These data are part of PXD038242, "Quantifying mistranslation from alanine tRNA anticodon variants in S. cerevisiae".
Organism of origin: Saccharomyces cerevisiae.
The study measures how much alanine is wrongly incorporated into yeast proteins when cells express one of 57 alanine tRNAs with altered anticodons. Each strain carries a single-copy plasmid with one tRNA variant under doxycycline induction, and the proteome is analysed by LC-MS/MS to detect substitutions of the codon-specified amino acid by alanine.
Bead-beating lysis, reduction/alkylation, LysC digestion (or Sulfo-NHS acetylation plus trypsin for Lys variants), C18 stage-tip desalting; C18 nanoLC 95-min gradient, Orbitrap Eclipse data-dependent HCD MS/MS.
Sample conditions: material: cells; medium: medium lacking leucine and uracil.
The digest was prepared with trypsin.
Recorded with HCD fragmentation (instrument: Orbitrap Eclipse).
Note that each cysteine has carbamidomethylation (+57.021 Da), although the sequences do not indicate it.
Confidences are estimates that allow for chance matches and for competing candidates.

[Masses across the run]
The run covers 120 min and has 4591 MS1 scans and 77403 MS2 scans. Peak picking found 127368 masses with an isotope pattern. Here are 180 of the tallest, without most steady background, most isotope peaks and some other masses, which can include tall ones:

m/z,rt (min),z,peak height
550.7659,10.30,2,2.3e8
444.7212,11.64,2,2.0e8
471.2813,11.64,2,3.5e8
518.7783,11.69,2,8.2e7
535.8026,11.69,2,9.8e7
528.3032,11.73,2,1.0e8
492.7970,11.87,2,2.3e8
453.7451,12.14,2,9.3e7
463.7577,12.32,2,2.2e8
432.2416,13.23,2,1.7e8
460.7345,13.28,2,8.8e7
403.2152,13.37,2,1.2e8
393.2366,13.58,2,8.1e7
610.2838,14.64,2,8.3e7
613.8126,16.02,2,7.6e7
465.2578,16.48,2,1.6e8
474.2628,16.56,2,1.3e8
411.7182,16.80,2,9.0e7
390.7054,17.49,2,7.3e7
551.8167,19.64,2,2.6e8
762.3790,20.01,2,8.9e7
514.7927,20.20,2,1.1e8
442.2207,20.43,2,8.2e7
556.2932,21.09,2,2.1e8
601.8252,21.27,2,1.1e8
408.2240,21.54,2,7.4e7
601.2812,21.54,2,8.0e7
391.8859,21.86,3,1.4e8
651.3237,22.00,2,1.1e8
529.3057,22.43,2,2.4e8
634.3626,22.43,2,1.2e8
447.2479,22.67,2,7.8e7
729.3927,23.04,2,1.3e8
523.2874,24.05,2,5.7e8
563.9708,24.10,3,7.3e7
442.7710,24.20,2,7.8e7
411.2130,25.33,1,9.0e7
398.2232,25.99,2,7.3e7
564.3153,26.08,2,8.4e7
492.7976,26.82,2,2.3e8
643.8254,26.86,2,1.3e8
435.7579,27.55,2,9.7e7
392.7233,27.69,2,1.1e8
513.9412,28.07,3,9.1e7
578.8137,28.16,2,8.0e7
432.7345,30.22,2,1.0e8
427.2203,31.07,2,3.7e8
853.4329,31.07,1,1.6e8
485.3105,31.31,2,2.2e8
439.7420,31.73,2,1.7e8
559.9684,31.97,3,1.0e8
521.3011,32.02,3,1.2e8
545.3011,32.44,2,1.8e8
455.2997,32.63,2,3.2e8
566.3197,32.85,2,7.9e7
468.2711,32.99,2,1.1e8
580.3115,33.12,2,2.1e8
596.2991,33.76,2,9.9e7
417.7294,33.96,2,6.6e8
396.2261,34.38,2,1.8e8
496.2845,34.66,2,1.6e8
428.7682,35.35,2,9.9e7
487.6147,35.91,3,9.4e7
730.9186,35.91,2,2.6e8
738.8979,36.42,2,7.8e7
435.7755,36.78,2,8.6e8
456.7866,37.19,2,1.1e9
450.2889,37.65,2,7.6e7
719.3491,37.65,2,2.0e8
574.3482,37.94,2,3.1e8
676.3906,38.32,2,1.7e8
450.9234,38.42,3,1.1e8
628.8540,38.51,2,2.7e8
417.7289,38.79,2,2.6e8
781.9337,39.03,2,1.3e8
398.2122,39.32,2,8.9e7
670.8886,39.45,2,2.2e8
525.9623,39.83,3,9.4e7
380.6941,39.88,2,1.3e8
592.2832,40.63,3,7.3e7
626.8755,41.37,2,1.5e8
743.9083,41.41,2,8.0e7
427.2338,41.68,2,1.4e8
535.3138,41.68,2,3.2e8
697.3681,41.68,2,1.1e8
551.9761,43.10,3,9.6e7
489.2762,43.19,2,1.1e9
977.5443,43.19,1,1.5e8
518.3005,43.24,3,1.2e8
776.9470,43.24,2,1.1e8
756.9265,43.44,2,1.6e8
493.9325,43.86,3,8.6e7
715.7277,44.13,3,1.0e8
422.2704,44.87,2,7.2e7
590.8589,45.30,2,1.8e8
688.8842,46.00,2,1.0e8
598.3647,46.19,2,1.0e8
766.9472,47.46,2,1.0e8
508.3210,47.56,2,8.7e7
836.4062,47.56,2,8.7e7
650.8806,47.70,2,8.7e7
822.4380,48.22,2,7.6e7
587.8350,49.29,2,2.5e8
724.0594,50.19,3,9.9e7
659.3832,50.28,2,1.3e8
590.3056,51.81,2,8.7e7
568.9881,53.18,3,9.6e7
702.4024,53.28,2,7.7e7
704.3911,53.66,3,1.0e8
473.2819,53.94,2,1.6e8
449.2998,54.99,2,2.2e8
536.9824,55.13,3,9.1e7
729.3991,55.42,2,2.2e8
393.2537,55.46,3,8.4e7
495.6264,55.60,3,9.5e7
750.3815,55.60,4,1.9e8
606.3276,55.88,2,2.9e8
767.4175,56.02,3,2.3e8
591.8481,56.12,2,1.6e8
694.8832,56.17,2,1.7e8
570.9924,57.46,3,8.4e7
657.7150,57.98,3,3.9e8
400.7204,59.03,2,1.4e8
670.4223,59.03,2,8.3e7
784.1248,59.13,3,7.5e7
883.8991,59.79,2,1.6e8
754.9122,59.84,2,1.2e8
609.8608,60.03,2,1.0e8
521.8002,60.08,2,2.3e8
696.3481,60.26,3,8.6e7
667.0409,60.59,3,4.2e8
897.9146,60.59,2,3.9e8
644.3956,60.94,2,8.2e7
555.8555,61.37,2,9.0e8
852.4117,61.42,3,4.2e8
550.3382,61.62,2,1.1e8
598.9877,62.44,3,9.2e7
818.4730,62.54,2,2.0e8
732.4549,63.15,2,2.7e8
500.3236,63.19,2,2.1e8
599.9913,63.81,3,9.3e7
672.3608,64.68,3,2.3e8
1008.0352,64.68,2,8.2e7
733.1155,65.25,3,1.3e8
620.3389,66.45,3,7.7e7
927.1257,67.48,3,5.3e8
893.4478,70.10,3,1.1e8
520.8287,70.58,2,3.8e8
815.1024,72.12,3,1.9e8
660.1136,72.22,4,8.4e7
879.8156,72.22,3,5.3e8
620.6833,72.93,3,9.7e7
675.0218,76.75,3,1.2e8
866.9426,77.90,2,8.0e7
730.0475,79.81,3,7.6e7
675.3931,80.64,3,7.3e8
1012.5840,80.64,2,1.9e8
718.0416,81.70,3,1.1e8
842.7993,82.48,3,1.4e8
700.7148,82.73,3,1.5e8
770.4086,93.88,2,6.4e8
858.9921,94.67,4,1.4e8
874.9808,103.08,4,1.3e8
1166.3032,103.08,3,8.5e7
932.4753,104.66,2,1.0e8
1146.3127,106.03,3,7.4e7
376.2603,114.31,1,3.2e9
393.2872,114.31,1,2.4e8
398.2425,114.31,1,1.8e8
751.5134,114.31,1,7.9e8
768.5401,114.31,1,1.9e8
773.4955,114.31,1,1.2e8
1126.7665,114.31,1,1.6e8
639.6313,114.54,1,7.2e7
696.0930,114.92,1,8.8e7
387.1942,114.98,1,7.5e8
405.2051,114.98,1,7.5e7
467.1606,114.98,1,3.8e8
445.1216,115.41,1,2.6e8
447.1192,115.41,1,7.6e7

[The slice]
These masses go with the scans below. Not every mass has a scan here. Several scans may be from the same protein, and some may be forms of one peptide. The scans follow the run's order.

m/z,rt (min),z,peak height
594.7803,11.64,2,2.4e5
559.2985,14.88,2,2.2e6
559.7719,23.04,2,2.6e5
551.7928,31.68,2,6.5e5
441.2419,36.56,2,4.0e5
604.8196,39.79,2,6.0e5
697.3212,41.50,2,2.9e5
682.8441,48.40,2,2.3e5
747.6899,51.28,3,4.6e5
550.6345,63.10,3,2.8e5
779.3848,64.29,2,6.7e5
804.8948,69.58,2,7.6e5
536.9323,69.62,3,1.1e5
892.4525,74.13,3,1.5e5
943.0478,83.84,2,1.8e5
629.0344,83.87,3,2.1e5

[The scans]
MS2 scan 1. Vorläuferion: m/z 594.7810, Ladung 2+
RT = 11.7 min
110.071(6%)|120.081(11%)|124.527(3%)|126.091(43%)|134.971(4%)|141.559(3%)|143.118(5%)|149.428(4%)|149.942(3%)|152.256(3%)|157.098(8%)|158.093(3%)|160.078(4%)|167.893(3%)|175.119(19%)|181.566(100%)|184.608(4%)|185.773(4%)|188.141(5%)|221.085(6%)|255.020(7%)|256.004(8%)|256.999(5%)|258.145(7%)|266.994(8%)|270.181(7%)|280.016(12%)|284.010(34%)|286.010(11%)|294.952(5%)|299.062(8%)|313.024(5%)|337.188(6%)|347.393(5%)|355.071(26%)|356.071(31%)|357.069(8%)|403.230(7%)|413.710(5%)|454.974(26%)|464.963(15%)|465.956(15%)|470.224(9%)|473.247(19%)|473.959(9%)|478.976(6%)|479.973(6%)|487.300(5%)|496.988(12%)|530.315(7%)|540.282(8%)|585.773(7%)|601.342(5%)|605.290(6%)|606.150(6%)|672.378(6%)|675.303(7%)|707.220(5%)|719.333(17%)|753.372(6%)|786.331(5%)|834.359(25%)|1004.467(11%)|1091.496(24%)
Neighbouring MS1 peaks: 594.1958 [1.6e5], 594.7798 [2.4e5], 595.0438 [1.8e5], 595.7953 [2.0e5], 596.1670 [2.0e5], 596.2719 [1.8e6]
Possible identities: {"PSK(+42.01)DNSDVER": "99%"}
Fragment annotation: 126.091 Imm-K(ac)-NH3, 143.118 Imm-K(ac), 157.098 a2, 158.093 y1-NH3, 175.119 y1, 337.188 b3-H2O, 403.230 y3, 470.224 b4, 585.773 prec-H2O^2+, 605.290 y5, 719.333 y6, 786.331 b7, 834.359 y7, 1004.467 y8, 1091.496 y9

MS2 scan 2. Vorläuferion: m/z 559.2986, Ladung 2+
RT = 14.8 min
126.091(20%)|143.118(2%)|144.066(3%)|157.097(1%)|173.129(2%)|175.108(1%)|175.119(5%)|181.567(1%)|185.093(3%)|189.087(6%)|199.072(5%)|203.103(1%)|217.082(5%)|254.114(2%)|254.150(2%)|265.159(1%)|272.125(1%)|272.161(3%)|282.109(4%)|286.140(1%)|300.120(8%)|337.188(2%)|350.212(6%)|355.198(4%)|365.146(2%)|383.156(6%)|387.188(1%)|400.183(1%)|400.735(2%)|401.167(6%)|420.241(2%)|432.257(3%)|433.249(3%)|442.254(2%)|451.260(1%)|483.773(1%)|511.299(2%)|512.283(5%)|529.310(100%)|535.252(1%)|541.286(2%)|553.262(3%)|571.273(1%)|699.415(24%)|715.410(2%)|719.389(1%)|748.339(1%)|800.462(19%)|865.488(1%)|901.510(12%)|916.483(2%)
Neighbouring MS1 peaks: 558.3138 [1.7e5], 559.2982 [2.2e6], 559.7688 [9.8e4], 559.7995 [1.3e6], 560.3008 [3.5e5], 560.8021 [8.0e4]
Possible identities: {"DTTTK(+42.01)PSK(+42.01)R": "90%"}
Fragment annotation: 126.091 Imm-K(ac)-NH3, 143.118 Imm-K(ac), 157.097 PS-CO internal, 175.108 TT-CO internal, 175.119 y1, 185.093 PS internal, 189.087 a2, 199.072 b2-H2O, 203.103 TT internal, 217.082 b2, 254.150 TK(+42.01)-H2O internal, 265.159 y4^2+, 272.161 TK(+42.01) internal, 286.140 b5-H2O^2+, 300.120 b3-H2O, 337.188 K(+42.01)PS-H2O internal, 350.212 y5^2+, 355.198 K(+42.01)PS internal, 387.188 b7^2+, 400.735 y6^2+, 401.167 b4-H2O, 432.257 y3, 442.254 y7-H2O^2+, 451.260 y7^2+, 511.299 y4-H2O, 512.283 y4-NH3, 529.310 y4, 571.273 b5-H2O, 699.415 y5, 800.462 y6, 901.510 y7

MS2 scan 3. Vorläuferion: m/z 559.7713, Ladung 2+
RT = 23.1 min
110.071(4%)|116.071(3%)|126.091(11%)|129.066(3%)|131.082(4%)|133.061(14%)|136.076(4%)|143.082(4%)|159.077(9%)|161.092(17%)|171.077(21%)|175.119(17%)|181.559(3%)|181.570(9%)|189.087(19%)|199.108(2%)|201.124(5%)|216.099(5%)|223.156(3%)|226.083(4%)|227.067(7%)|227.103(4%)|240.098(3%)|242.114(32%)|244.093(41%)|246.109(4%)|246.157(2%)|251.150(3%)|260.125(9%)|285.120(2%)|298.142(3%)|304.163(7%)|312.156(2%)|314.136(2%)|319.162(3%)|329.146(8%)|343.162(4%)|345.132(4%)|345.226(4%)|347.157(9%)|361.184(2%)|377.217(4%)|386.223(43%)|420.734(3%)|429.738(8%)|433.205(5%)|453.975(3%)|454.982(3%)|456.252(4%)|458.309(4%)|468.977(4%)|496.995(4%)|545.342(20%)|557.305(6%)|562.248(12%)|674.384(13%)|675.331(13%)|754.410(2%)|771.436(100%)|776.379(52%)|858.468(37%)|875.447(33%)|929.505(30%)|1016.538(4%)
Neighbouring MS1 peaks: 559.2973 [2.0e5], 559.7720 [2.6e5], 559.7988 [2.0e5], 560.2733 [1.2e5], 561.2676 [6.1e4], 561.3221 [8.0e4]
Possible identities: {"DQVTLEEER": "99%"}
Fragment annotation: 175.119 y1, 216.099 a2, 226.083 b2-H2O, 227.067 b2-NH3, 244.093 b2, 304.163 y2, 343.162 b3, 433.205 y3, 562.248 y4, 675.331 y5, 776.379 y6, 875.447 y7

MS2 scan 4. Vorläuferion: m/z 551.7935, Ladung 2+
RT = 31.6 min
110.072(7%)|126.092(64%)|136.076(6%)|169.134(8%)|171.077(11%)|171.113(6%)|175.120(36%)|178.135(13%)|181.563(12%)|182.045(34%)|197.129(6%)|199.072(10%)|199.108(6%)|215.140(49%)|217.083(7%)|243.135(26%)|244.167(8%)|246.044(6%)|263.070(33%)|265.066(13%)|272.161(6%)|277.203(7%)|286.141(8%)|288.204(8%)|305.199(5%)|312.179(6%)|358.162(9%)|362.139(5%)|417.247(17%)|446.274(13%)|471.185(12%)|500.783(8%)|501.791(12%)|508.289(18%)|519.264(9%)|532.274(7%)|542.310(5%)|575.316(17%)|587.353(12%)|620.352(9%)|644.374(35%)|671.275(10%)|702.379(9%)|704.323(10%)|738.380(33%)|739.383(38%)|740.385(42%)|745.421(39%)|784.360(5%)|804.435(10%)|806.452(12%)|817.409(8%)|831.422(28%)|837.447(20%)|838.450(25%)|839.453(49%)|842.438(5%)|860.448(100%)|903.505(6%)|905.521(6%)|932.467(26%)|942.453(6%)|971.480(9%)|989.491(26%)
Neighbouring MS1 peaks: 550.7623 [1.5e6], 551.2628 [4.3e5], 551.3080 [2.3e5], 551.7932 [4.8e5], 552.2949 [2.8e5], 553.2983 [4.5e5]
Possible identities: {"LEDTGGIIER": "99%"}
Fragment annotation: 175.120 y1, 215.140 a2, 243.135 b2, 358.162 b3, 417.247 y3, 587.353 y5, 644.374 y6, 745.421 y7, 842.438 y8-H2O, 860.448 y8, 971.480 y9-H2O, 989.491 y9
Further peaks fit a co-eluting peptide: DM(+15.99)VYESALR [z=2] - 263.070 b2, 288.204 y2, 362.139 b3, 446.274 y4, 575.316 y5, 738.380 y6, 837.447 y7

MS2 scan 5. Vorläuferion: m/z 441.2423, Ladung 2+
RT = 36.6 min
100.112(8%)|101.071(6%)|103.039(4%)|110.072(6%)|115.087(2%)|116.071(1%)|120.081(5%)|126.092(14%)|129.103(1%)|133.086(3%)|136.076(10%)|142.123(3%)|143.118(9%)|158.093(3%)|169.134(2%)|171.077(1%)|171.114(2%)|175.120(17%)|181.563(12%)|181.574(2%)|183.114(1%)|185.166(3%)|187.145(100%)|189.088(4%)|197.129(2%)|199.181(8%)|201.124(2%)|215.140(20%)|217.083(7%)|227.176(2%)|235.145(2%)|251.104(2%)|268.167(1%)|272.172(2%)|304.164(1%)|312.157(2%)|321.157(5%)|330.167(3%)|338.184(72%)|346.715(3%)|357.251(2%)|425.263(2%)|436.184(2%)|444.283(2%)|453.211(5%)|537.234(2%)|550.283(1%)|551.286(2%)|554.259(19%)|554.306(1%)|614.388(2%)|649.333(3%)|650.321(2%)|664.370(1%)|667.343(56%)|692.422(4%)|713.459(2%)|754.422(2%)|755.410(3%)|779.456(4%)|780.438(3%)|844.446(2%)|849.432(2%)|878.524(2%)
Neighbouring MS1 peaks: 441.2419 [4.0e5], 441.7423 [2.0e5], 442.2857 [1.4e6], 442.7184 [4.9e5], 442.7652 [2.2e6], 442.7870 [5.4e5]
Possible identities: {"TLLTDYR": "99%"}
Fragment annotation: 136.076 Imm-Y, 158.093 y1-NH3, 175.120 y1, 187.145 a2, 189.088 TD-CO internal, 197.129 b2-H2O, 199.181 LL-CO internal, 215.140 b2, 217.083 TD internal, 227.176 LL internal, 312.157 LTD-H2O internal, 321.157 y2-NH3, 330.167 LTD internal, 338.184 y2, 436.184 y3-NH3, 453.211 y3, 537.234 y4-NH3, 554.259 y4, 649.333 y5-H2O, 650.321 y5-NH3, 667.343 y5

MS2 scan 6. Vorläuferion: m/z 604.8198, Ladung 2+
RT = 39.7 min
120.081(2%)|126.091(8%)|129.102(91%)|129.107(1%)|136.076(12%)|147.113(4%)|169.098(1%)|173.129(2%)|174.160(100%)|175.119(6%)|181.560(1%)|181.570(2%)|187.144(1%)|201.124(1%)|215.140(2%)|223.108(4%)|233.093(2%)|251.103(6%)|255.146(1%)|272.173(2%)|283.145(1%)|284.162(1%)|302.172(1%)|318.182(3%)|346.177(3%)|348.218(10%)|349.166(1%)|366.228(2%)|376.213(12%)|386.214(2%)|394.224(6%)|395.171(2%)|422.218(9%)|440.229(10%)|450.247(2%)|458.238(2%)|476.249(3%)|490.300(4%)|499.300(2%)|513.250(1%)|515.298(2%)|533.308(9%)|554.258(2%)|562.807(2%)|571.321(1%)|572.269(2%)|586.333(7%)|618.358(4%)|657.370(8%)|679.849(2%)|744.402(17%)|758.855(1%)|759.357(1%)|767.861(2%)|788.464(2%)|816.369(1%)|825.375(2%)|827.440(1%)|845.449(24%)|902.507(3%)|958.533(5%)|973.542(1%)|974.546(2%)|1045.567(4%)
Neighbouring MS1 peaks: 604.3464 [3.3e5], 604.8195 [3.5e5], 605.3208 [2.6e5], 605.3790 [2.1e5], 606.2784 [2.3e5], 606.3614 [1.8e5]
Possible identities: {"YSITSASLNPR": "99%"}
Fragment annotation: 136.076 Imm-Y, 175.119 y1, 223.108 a2, 233.093 b2-H2O, 251.103 b2, 255.146 y2-NH3, 272.173 y2, 284.162 SIT-H2O internal, 302.172 SIT internal, 346.177 b3-H2O, 386.214 y3, 499.300 y4, 586.333 y5, 657.370 y6, 744.402 y7, 827.440 y8-H2O, 845.449 y8, 958.533 y9, 1045.567 y10

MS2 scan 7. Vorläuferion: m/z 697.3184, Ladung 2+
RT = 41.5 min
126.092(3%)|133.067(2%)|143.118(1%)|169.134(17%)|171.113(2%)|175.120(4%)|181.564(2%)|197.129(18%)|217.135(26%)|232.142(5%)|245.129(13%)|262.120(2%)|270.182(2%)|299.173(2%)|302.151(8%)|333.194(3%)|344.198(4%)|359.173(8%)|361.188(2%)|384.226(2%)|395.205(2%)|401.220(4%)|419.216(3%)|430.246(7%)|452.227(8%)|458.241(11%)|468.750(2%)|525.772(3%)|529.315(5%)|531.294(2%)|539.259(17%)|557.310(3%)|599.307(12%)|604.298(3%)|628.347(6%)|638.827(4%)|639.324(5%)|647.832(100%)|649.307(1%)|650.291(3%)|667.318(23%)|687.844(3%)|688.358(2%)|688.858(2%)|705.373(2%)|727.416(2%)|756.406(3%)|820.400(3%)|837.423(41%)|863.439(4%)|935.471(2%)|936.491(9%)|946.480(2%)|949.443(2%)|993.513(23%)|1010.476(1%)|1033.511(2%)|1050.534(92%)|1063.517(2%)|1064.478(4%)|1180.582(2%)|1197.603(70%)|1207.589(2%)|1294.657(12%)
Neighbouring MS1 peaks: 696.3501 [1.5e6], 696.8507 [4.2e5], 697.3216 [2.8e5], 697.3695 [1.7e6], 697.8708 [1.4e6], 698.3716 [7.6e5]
Possible identities: {"DTLDEDAMQVTR": "90%"}
Fragment annotation: 175.120 y1, 705.373 y6, 820.400 y7, 949.443 y8, 1064.478 y9

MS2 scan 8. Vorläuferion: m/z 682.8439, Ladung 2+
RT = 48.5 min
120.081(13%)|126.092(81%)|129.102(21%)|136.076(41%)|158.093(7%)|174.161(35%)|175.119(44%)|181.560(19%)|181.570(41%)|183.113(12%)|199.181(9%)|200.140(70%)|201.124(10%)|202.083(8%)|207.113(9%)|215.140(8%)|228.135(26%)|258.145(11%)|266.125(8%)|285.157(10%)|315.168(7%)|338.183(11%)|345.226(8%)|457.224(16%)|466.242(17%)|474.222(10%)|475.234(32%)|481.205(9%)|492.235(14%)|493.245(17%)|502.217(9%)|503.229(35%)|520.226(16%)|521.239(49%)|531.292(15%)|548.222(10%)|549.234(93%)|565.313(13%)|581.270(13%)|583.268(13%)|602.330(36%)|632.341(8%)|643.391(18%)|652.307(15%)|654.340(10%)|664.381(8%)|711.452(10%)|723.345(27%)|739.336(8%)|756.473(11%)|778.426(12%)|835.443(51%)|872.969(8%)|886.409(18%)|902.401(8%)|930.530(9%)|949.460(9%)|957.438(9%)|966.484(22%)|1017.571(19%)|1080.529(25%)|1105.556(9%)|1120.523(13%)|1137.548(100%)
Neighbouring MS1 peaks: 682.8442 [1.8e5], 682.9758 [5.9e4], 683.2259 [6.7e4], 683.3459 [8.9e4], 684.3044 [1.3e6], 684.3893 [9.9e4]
Possible identities: {"NLGNMGNVNLYR": "99%"}
Fragment annotation: 136.076 Imm-Y, 158.093 y1-NH3, 175.119 y1, 200.140 a2, 228.135 b2, 285.157 b3, 338.183 y2, 475.234 y8-NH3^2+, 565.313 y4, 664.381 y5, 778.426 y6, 835.443 y7, 949.460 y8-NH3, 966.484 y8, 1080.529 y9, 1120.523 y10-NH3, 1137.548 y10

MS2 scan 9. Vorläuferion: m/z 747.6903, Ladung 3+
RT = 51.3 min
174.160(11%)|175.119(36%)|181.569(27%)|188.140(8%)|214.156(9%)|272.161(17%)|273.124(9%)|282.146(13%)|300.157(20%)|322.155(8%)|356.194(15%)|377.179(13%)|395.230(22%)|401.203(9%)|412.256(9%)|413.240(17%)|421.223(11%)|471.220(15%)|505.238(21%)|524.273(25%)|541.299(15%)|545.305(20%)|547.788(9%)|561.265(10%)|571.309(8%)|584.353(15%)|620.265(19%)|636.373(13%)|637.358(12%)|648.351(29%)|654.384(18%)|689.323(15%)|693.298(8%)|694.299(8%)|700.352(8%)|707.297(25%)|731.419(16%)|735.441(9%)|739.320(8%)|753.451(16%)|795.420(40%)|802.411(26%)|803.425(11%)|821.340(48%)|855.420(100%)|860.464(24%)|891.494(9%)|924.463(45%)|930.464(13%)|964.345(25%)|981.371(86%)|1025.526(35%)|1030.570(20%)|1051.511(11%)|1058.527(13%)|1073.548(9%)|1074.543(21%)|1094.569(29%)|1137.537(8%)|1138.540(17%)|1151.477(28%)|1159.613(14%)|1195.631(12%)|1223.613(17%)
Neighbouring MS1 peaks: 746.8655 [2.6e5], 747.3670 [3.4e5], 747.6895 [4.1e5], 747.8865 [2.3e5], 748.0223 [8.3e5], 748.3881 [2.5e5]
Possible identities: unidentified

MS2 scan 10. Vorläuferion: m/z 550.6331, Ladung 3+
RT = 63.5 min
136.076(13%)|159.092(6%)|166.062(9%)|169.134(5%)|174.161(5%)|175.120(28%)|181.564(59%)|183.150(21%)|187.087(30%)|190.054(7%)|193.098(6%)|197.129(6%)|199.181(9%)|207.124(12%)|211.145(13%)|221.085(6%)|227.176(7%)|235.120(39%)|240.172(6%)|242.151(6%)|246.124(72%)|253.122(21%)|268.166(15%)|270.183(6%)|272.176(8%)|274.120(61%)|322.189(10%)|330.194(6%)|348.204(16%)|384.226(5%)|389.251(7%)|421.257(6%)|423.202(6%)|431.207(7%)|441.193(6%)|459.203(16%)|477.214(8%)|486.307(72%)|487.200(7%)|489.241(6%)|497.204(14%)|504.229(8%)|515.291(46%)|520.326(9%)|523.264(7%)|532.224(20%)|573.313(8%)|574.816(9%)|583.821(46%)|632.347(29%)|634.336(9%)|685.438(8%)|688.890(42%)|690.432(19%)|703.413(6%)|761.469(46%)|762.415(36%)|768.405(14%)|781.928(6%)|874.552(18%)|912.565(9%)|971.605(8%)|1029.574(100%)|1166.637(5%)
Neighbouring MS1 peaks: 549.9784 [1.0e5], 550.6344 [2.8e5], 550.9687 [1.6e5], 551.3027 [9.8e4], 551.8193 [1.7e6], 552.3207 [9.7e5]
Possible identities: {"SWLPHPK(+42.01)PFETLR": "99%"}
Fragment annotation: 159.092 Imm-W, 175.120 y1, 183.150 LP-CO internal, 207.124 PH-CO internal, 211.145 LP internal, 235.120 PH internal, 240.172 PK(+42.01)-CO internal, 246.124 a2, 268.166 PK(+42.01) internal, 274.120 b2, 348.204 LPH internal, 389.251 y3, 515.291 y8^2+, 574.816 y9-H2O^2+, 583.821 y9^2+, 632.347 y10^2+, 688.890 y11^2+, 762.415 y6, 781.928 y12^2+, 1029.574 y8, 1166.637 y9

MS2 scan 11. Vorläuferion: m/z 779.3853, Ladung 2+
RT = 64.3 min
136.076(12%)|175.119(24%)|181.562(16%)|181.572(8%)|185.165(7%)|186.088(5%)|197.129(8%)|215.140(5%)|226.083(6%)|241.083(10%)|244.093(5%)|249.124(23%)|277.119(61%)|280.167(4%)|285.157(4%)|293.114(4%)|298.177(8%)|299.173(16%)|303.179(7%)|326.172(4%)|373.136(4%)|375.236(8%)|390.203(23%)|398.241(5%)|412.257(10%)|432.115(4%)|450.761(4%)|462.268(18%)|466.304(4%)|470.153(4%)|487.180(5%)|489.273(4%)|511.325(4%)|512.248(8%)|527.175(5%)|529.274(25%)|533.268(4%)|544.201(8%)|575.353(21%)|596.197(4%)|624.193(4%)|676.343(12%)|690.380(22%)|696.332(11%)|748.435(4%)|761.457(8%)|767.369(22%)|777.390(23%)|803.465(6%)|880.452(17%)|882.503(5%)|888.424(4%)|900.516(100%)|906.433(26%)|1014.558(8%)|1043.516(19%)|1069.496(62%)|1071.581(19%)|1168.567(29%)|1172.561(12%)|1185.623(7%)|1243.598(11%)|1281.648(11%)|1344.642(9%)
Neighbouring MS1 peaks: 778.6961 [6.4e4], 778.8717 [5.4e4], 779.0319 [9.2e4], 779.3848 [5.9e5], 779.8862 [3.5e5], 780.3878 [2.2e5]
Possible identities: {"FEIVYETFPEQR": "99%"}
Fragment annotation: 136.076 Imm-Y, 175.119 y1, 249.124 a2, 277.119 b2, 293.114 YE internal, 303.179 y2, 390.203 b3, 489.273 b4, 512.248 y4-NH3, 529.274 y4, 676.343 y5, 777.390 y6, 888.424 y7-H2O, 906.433 y7, 1069.496 y8, 1168.567 y9, 1281.648 y10

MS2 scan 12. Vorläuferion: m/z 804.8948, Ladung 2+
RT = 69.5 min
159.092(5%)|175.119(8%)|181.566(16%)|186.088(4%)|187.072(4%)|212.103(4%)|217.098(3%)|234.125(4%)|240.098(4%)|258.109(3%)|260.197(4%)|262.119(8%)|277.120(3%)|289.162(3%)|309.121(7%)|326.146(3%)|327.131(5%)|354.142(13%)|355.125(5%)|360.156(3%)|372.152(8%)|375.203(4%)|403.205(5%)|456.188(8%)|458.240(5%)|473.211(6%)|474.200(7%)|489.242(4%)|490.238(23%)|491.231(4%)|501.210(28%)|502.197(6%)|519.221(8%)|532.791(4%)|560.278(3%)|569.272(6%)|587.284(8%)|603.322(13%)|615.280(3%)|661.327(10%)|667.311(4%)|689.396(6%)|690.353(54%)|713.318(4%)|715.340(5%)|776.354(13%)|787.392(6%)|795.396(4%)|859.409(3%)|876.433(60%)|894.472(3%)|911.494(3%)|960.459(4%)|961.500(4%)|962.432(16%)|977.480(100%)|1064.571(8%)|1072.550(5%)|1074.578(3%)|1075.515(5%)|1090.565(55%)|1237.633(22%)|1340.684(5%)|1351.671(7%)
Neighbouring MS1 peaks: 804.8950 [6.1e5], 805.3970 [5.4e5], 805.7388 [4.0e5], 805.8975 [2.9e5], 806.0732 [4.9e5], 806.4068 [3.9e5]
Possible identities: {"EGANFLTWSISNNR": "99%"}
Fragment annotation: 159.092 Imm-W, 175.119 y1, 186.088 AN internal, 187.072 b2, 234.125 NF-CO internal, 240.098 b3-H2O, 258.109 b3, 262.119 NF internal, 289.162 y2, 354.142 b4-H2O, 355.125 b4-NH3, 372.152 b4, 375.203 NFL internal, 403.205 y3, 473.211 y4-NH3, 489.242 y8^2+, 490.238 y4, 501.210 b5-H2O, 502.197 b5-NH3, 519.221 b5, 603.322 y5, 615.280 b6-NH3, 690.353 y6, 715.340 b7-H2O, 859.409 y7-NH3, 876.433 y7, 960.459 y8-NH3, 977.480 y8, 1072.550 y9-H2O, 1090.565 y9, 1237.633 y10, 1351.671 y11

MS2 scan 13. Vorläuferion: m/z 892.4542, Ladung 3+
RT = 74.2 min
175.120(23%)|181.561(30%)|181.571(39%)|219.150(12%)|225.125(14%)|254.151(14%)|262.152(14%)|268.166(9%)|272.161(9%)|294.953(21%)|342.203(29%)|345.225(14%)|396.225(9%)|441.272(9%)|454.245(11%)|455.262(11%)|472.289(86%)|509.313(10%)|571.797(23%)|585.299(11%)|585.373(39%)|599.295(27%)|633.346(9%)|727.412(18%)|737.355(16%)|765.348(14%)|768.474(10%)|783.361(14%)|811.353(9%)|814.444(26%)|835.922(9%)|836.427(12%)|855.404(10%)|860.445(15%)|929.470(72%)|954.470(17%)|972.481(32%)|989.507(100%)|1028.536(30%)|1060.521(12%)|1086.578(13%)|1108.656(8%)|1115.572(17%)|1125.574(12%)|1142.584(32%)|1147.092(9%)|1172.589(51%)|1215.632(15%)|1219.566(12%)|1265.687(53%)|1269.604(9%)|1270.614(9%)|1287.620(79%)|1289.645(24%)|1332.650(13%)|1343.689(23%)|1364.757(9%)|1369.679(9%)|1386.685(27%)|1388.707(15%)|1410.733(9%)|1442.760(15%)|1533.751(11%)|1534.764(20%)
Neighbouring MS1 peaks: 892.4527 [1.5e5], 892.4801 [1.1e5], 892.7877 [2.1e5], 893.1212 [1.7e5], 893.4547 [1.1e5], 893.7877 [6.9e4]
Possible identities: {"K(+42.01)PWTGSSSVK(+42.01)FVDGSVDNDLPISR": "75%", "anything else": "25%"}
Fragment annotation: 175.120 y1, 262.152 y2, 268.166 b2, 454.245 b3, 455.262 y4-NH3, 472.289 y4, 571.797 b10^2+, 585.373 y5, 814.444 y7, 855.404 b8-H2O, 929.470 y8, 954.470 b9-H2O, 972.481 b9, 1028.536 y9, 1115.572 y10, 1142.584 b10, 1172.589 y11, 1269.604 y12-H2O, 1270.614 y12-H2O isotope, 1287.620 y12, 1289.645 b11, 1386.685 y13, 1533.751 y14

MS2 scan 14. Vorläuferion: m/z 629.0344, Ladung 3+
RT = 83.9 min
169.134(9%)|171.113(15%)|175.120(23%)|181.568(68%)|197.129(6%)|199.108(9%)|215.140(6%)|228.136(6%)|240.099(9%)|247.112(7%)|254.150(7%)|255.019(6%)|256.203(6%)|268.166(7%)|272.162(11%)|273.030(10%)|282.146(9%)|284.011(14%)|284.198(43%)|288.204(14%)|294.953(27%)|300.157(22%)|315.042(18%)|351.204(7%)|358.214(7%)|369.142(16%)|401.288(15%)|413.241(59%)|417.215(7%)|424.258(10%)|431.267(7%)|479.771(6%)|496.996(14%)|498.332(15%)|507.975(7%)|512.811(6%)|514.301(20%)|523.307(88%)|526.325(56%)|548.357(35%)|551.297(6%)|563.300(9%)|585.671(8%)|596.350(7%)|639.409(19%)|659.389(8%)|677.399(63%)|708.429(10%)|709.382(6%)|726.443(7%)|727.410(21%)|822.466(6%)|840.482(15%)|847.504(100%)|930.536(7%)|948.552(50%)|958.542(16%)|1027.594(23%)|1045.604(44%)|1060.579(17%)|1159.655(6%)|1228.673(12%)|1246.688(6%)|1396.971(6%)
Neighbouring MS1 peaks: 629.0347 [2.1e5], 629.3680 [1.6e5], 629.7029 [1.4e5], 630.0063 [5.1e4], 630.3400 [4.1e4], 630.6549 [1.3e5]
Possible identities: {"IK(+42.01)ELLSNPTK(+42.01)EFLLR": "90%"}
Fragment annotation: 171.113 PT-CO internal, 175.120 y1, 199.108 PT internal, 254.150 TK(+42.01)-H2O internal, 256.203 a2, 272.162 TK(+42.01) internal, 282.146 K(+42.01)E-H2O internal, 284.198 b2, 288.204 y2, 300.157 K(+42.01)E internal, 401.288 y3, 413.241 b3, 424.258 y6^2+, 498.332 a4, 514.301 y8-H2O^2+, 523.307 y8^2+, 526.325 b4, 548.357 y4, 639.409 b5, 659.389 y5-H2O, 677.399 y5, 708.429 b6-H2O, 726.443 b6, 840.482 b7, 847.504 y6, 930.536 y7-H2O, 948.552 y7, 1027.594 y8-H2O, 1045.604 y8, 1159.655 y9, 1228.673 y10-H2O, 1246.688 y10

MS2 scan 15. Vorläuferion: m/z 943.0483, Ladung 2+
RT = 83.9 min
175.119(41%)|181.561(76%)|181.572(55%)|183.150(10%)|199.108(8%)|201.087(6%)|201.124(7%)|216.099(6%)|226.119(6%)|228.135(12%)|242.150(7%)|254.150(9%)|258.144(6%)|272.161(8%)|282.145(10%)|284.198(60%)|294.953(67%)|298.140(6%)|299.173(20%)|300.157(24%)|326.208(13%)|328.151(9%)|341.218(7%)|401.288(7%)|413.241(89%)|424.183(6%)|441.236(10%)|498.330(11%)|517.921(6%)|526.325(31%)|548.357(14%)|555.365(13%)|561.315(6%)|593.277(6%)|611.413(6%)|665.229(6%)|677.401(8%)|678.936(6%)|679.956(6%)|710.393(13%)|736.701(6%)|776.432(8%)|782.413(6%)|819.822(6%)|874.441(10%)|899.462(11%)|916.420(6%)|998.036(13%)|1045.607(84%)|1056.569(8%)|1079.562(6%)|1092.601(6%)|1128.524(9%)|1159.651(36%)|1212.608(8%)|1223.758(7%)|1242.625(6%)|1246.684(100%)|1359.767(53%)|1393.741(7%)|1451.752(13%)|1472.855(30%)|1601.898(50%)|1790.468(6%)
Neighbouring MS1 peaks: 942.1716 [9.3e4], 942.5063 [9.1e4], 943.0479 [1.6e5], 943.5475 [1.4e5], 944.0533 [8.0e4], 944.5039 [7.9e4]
Same neutral mass as scan 14, in a different charge state and at about the same time. The peaks in common include scan 14's b4, y1, y3, y4, y5, y8, y9 and y10.
Possible identities: {"IK(+42.01)ELLSNPTK(+42.01)EFLLR": "90%"}
Fragment annotation: 175.119 y1, 199.108 PT internal, 201.124 LS internal, 254.150 TK(+42.01)-H2O internal, 272.161 TK(+42.01) internal, 282.145 K(+42.01)E-H2O internal, 284.198 b2, 300.157 K(+42.01)E internal, 401.288 y3, 413.241 b3, 498.330 a4, 526.325 b4, 548.357 y4, 677.401 y5, 1045.607 y8, 1159.651 y9, 1246.684 y10, 1359.767 y11, 1472.855 y12, 1601.898 y13

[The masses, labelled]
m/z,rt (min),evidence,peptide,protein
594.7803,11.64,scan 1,PSK(+42.01)DNSDVER,TGL4
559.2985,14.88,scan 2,DTTTK(+42.01)PSK(+42.01)R,KEL3
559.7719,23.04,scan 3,DQVTLEEER,KEL3
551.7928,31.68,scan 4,LEDTGGIIER,KEL3
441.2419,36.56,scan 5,TLLTDYR,YNL193W
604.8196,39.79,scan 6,YSITSASLNPR,TGL4
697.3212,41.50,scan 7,DTLDEDAMQVTR,YNL193W
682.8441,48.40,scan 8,NLGNMGNVNLYR,TGL4
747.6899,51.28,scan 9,not assigned,-
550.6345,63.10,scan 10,SWLPHPK(+42.01)PFETLR,KEL3
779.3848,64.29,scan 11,FEIVYETFPEQR,YNL193W
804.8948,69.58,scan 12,EGANFLTWSISNNR,KEL3
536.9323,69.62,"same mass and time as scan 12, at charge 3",EGANFLTWSISNNR,KEL3
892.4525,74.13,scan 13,K(+42.01)PWTGSSSVK(+42.01)FVDGSVDNDLPISR (uncertain),"TGL4, if the peptide is right"
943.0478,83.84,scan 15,IK(+42.01)ELLSNPTK(+42.01)EFLLR,TGL4
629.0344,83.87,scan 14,IK(+42.01)ELLSNPTK(+42.01)EFLLR,TGL4

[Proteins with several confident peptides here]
- Scans 1, 6, 8, 14 and 15: 4 peptides of Triacylglycerol lipase 4 (TGL4, P36165). These scans cover residues 50-59, 221-232, 582-596 and 721-731 of its 910 residues. Scan 13 may belong here too.
- Scans 2, 3, 4, 10 and 12: 5 peptides of Kelch repeat-containing protein 3 (KEL3, Q08979). These scans cover residues 568-580, 586-599 and 623-650 of its 651 residues.
- Scans 5, 7 and 11: 3 peptides of Uncharacterized protein YNL193W (YNL193W, P53870). These scans cover residues 129-140, 217-228 and 413-419 of its 558 residues.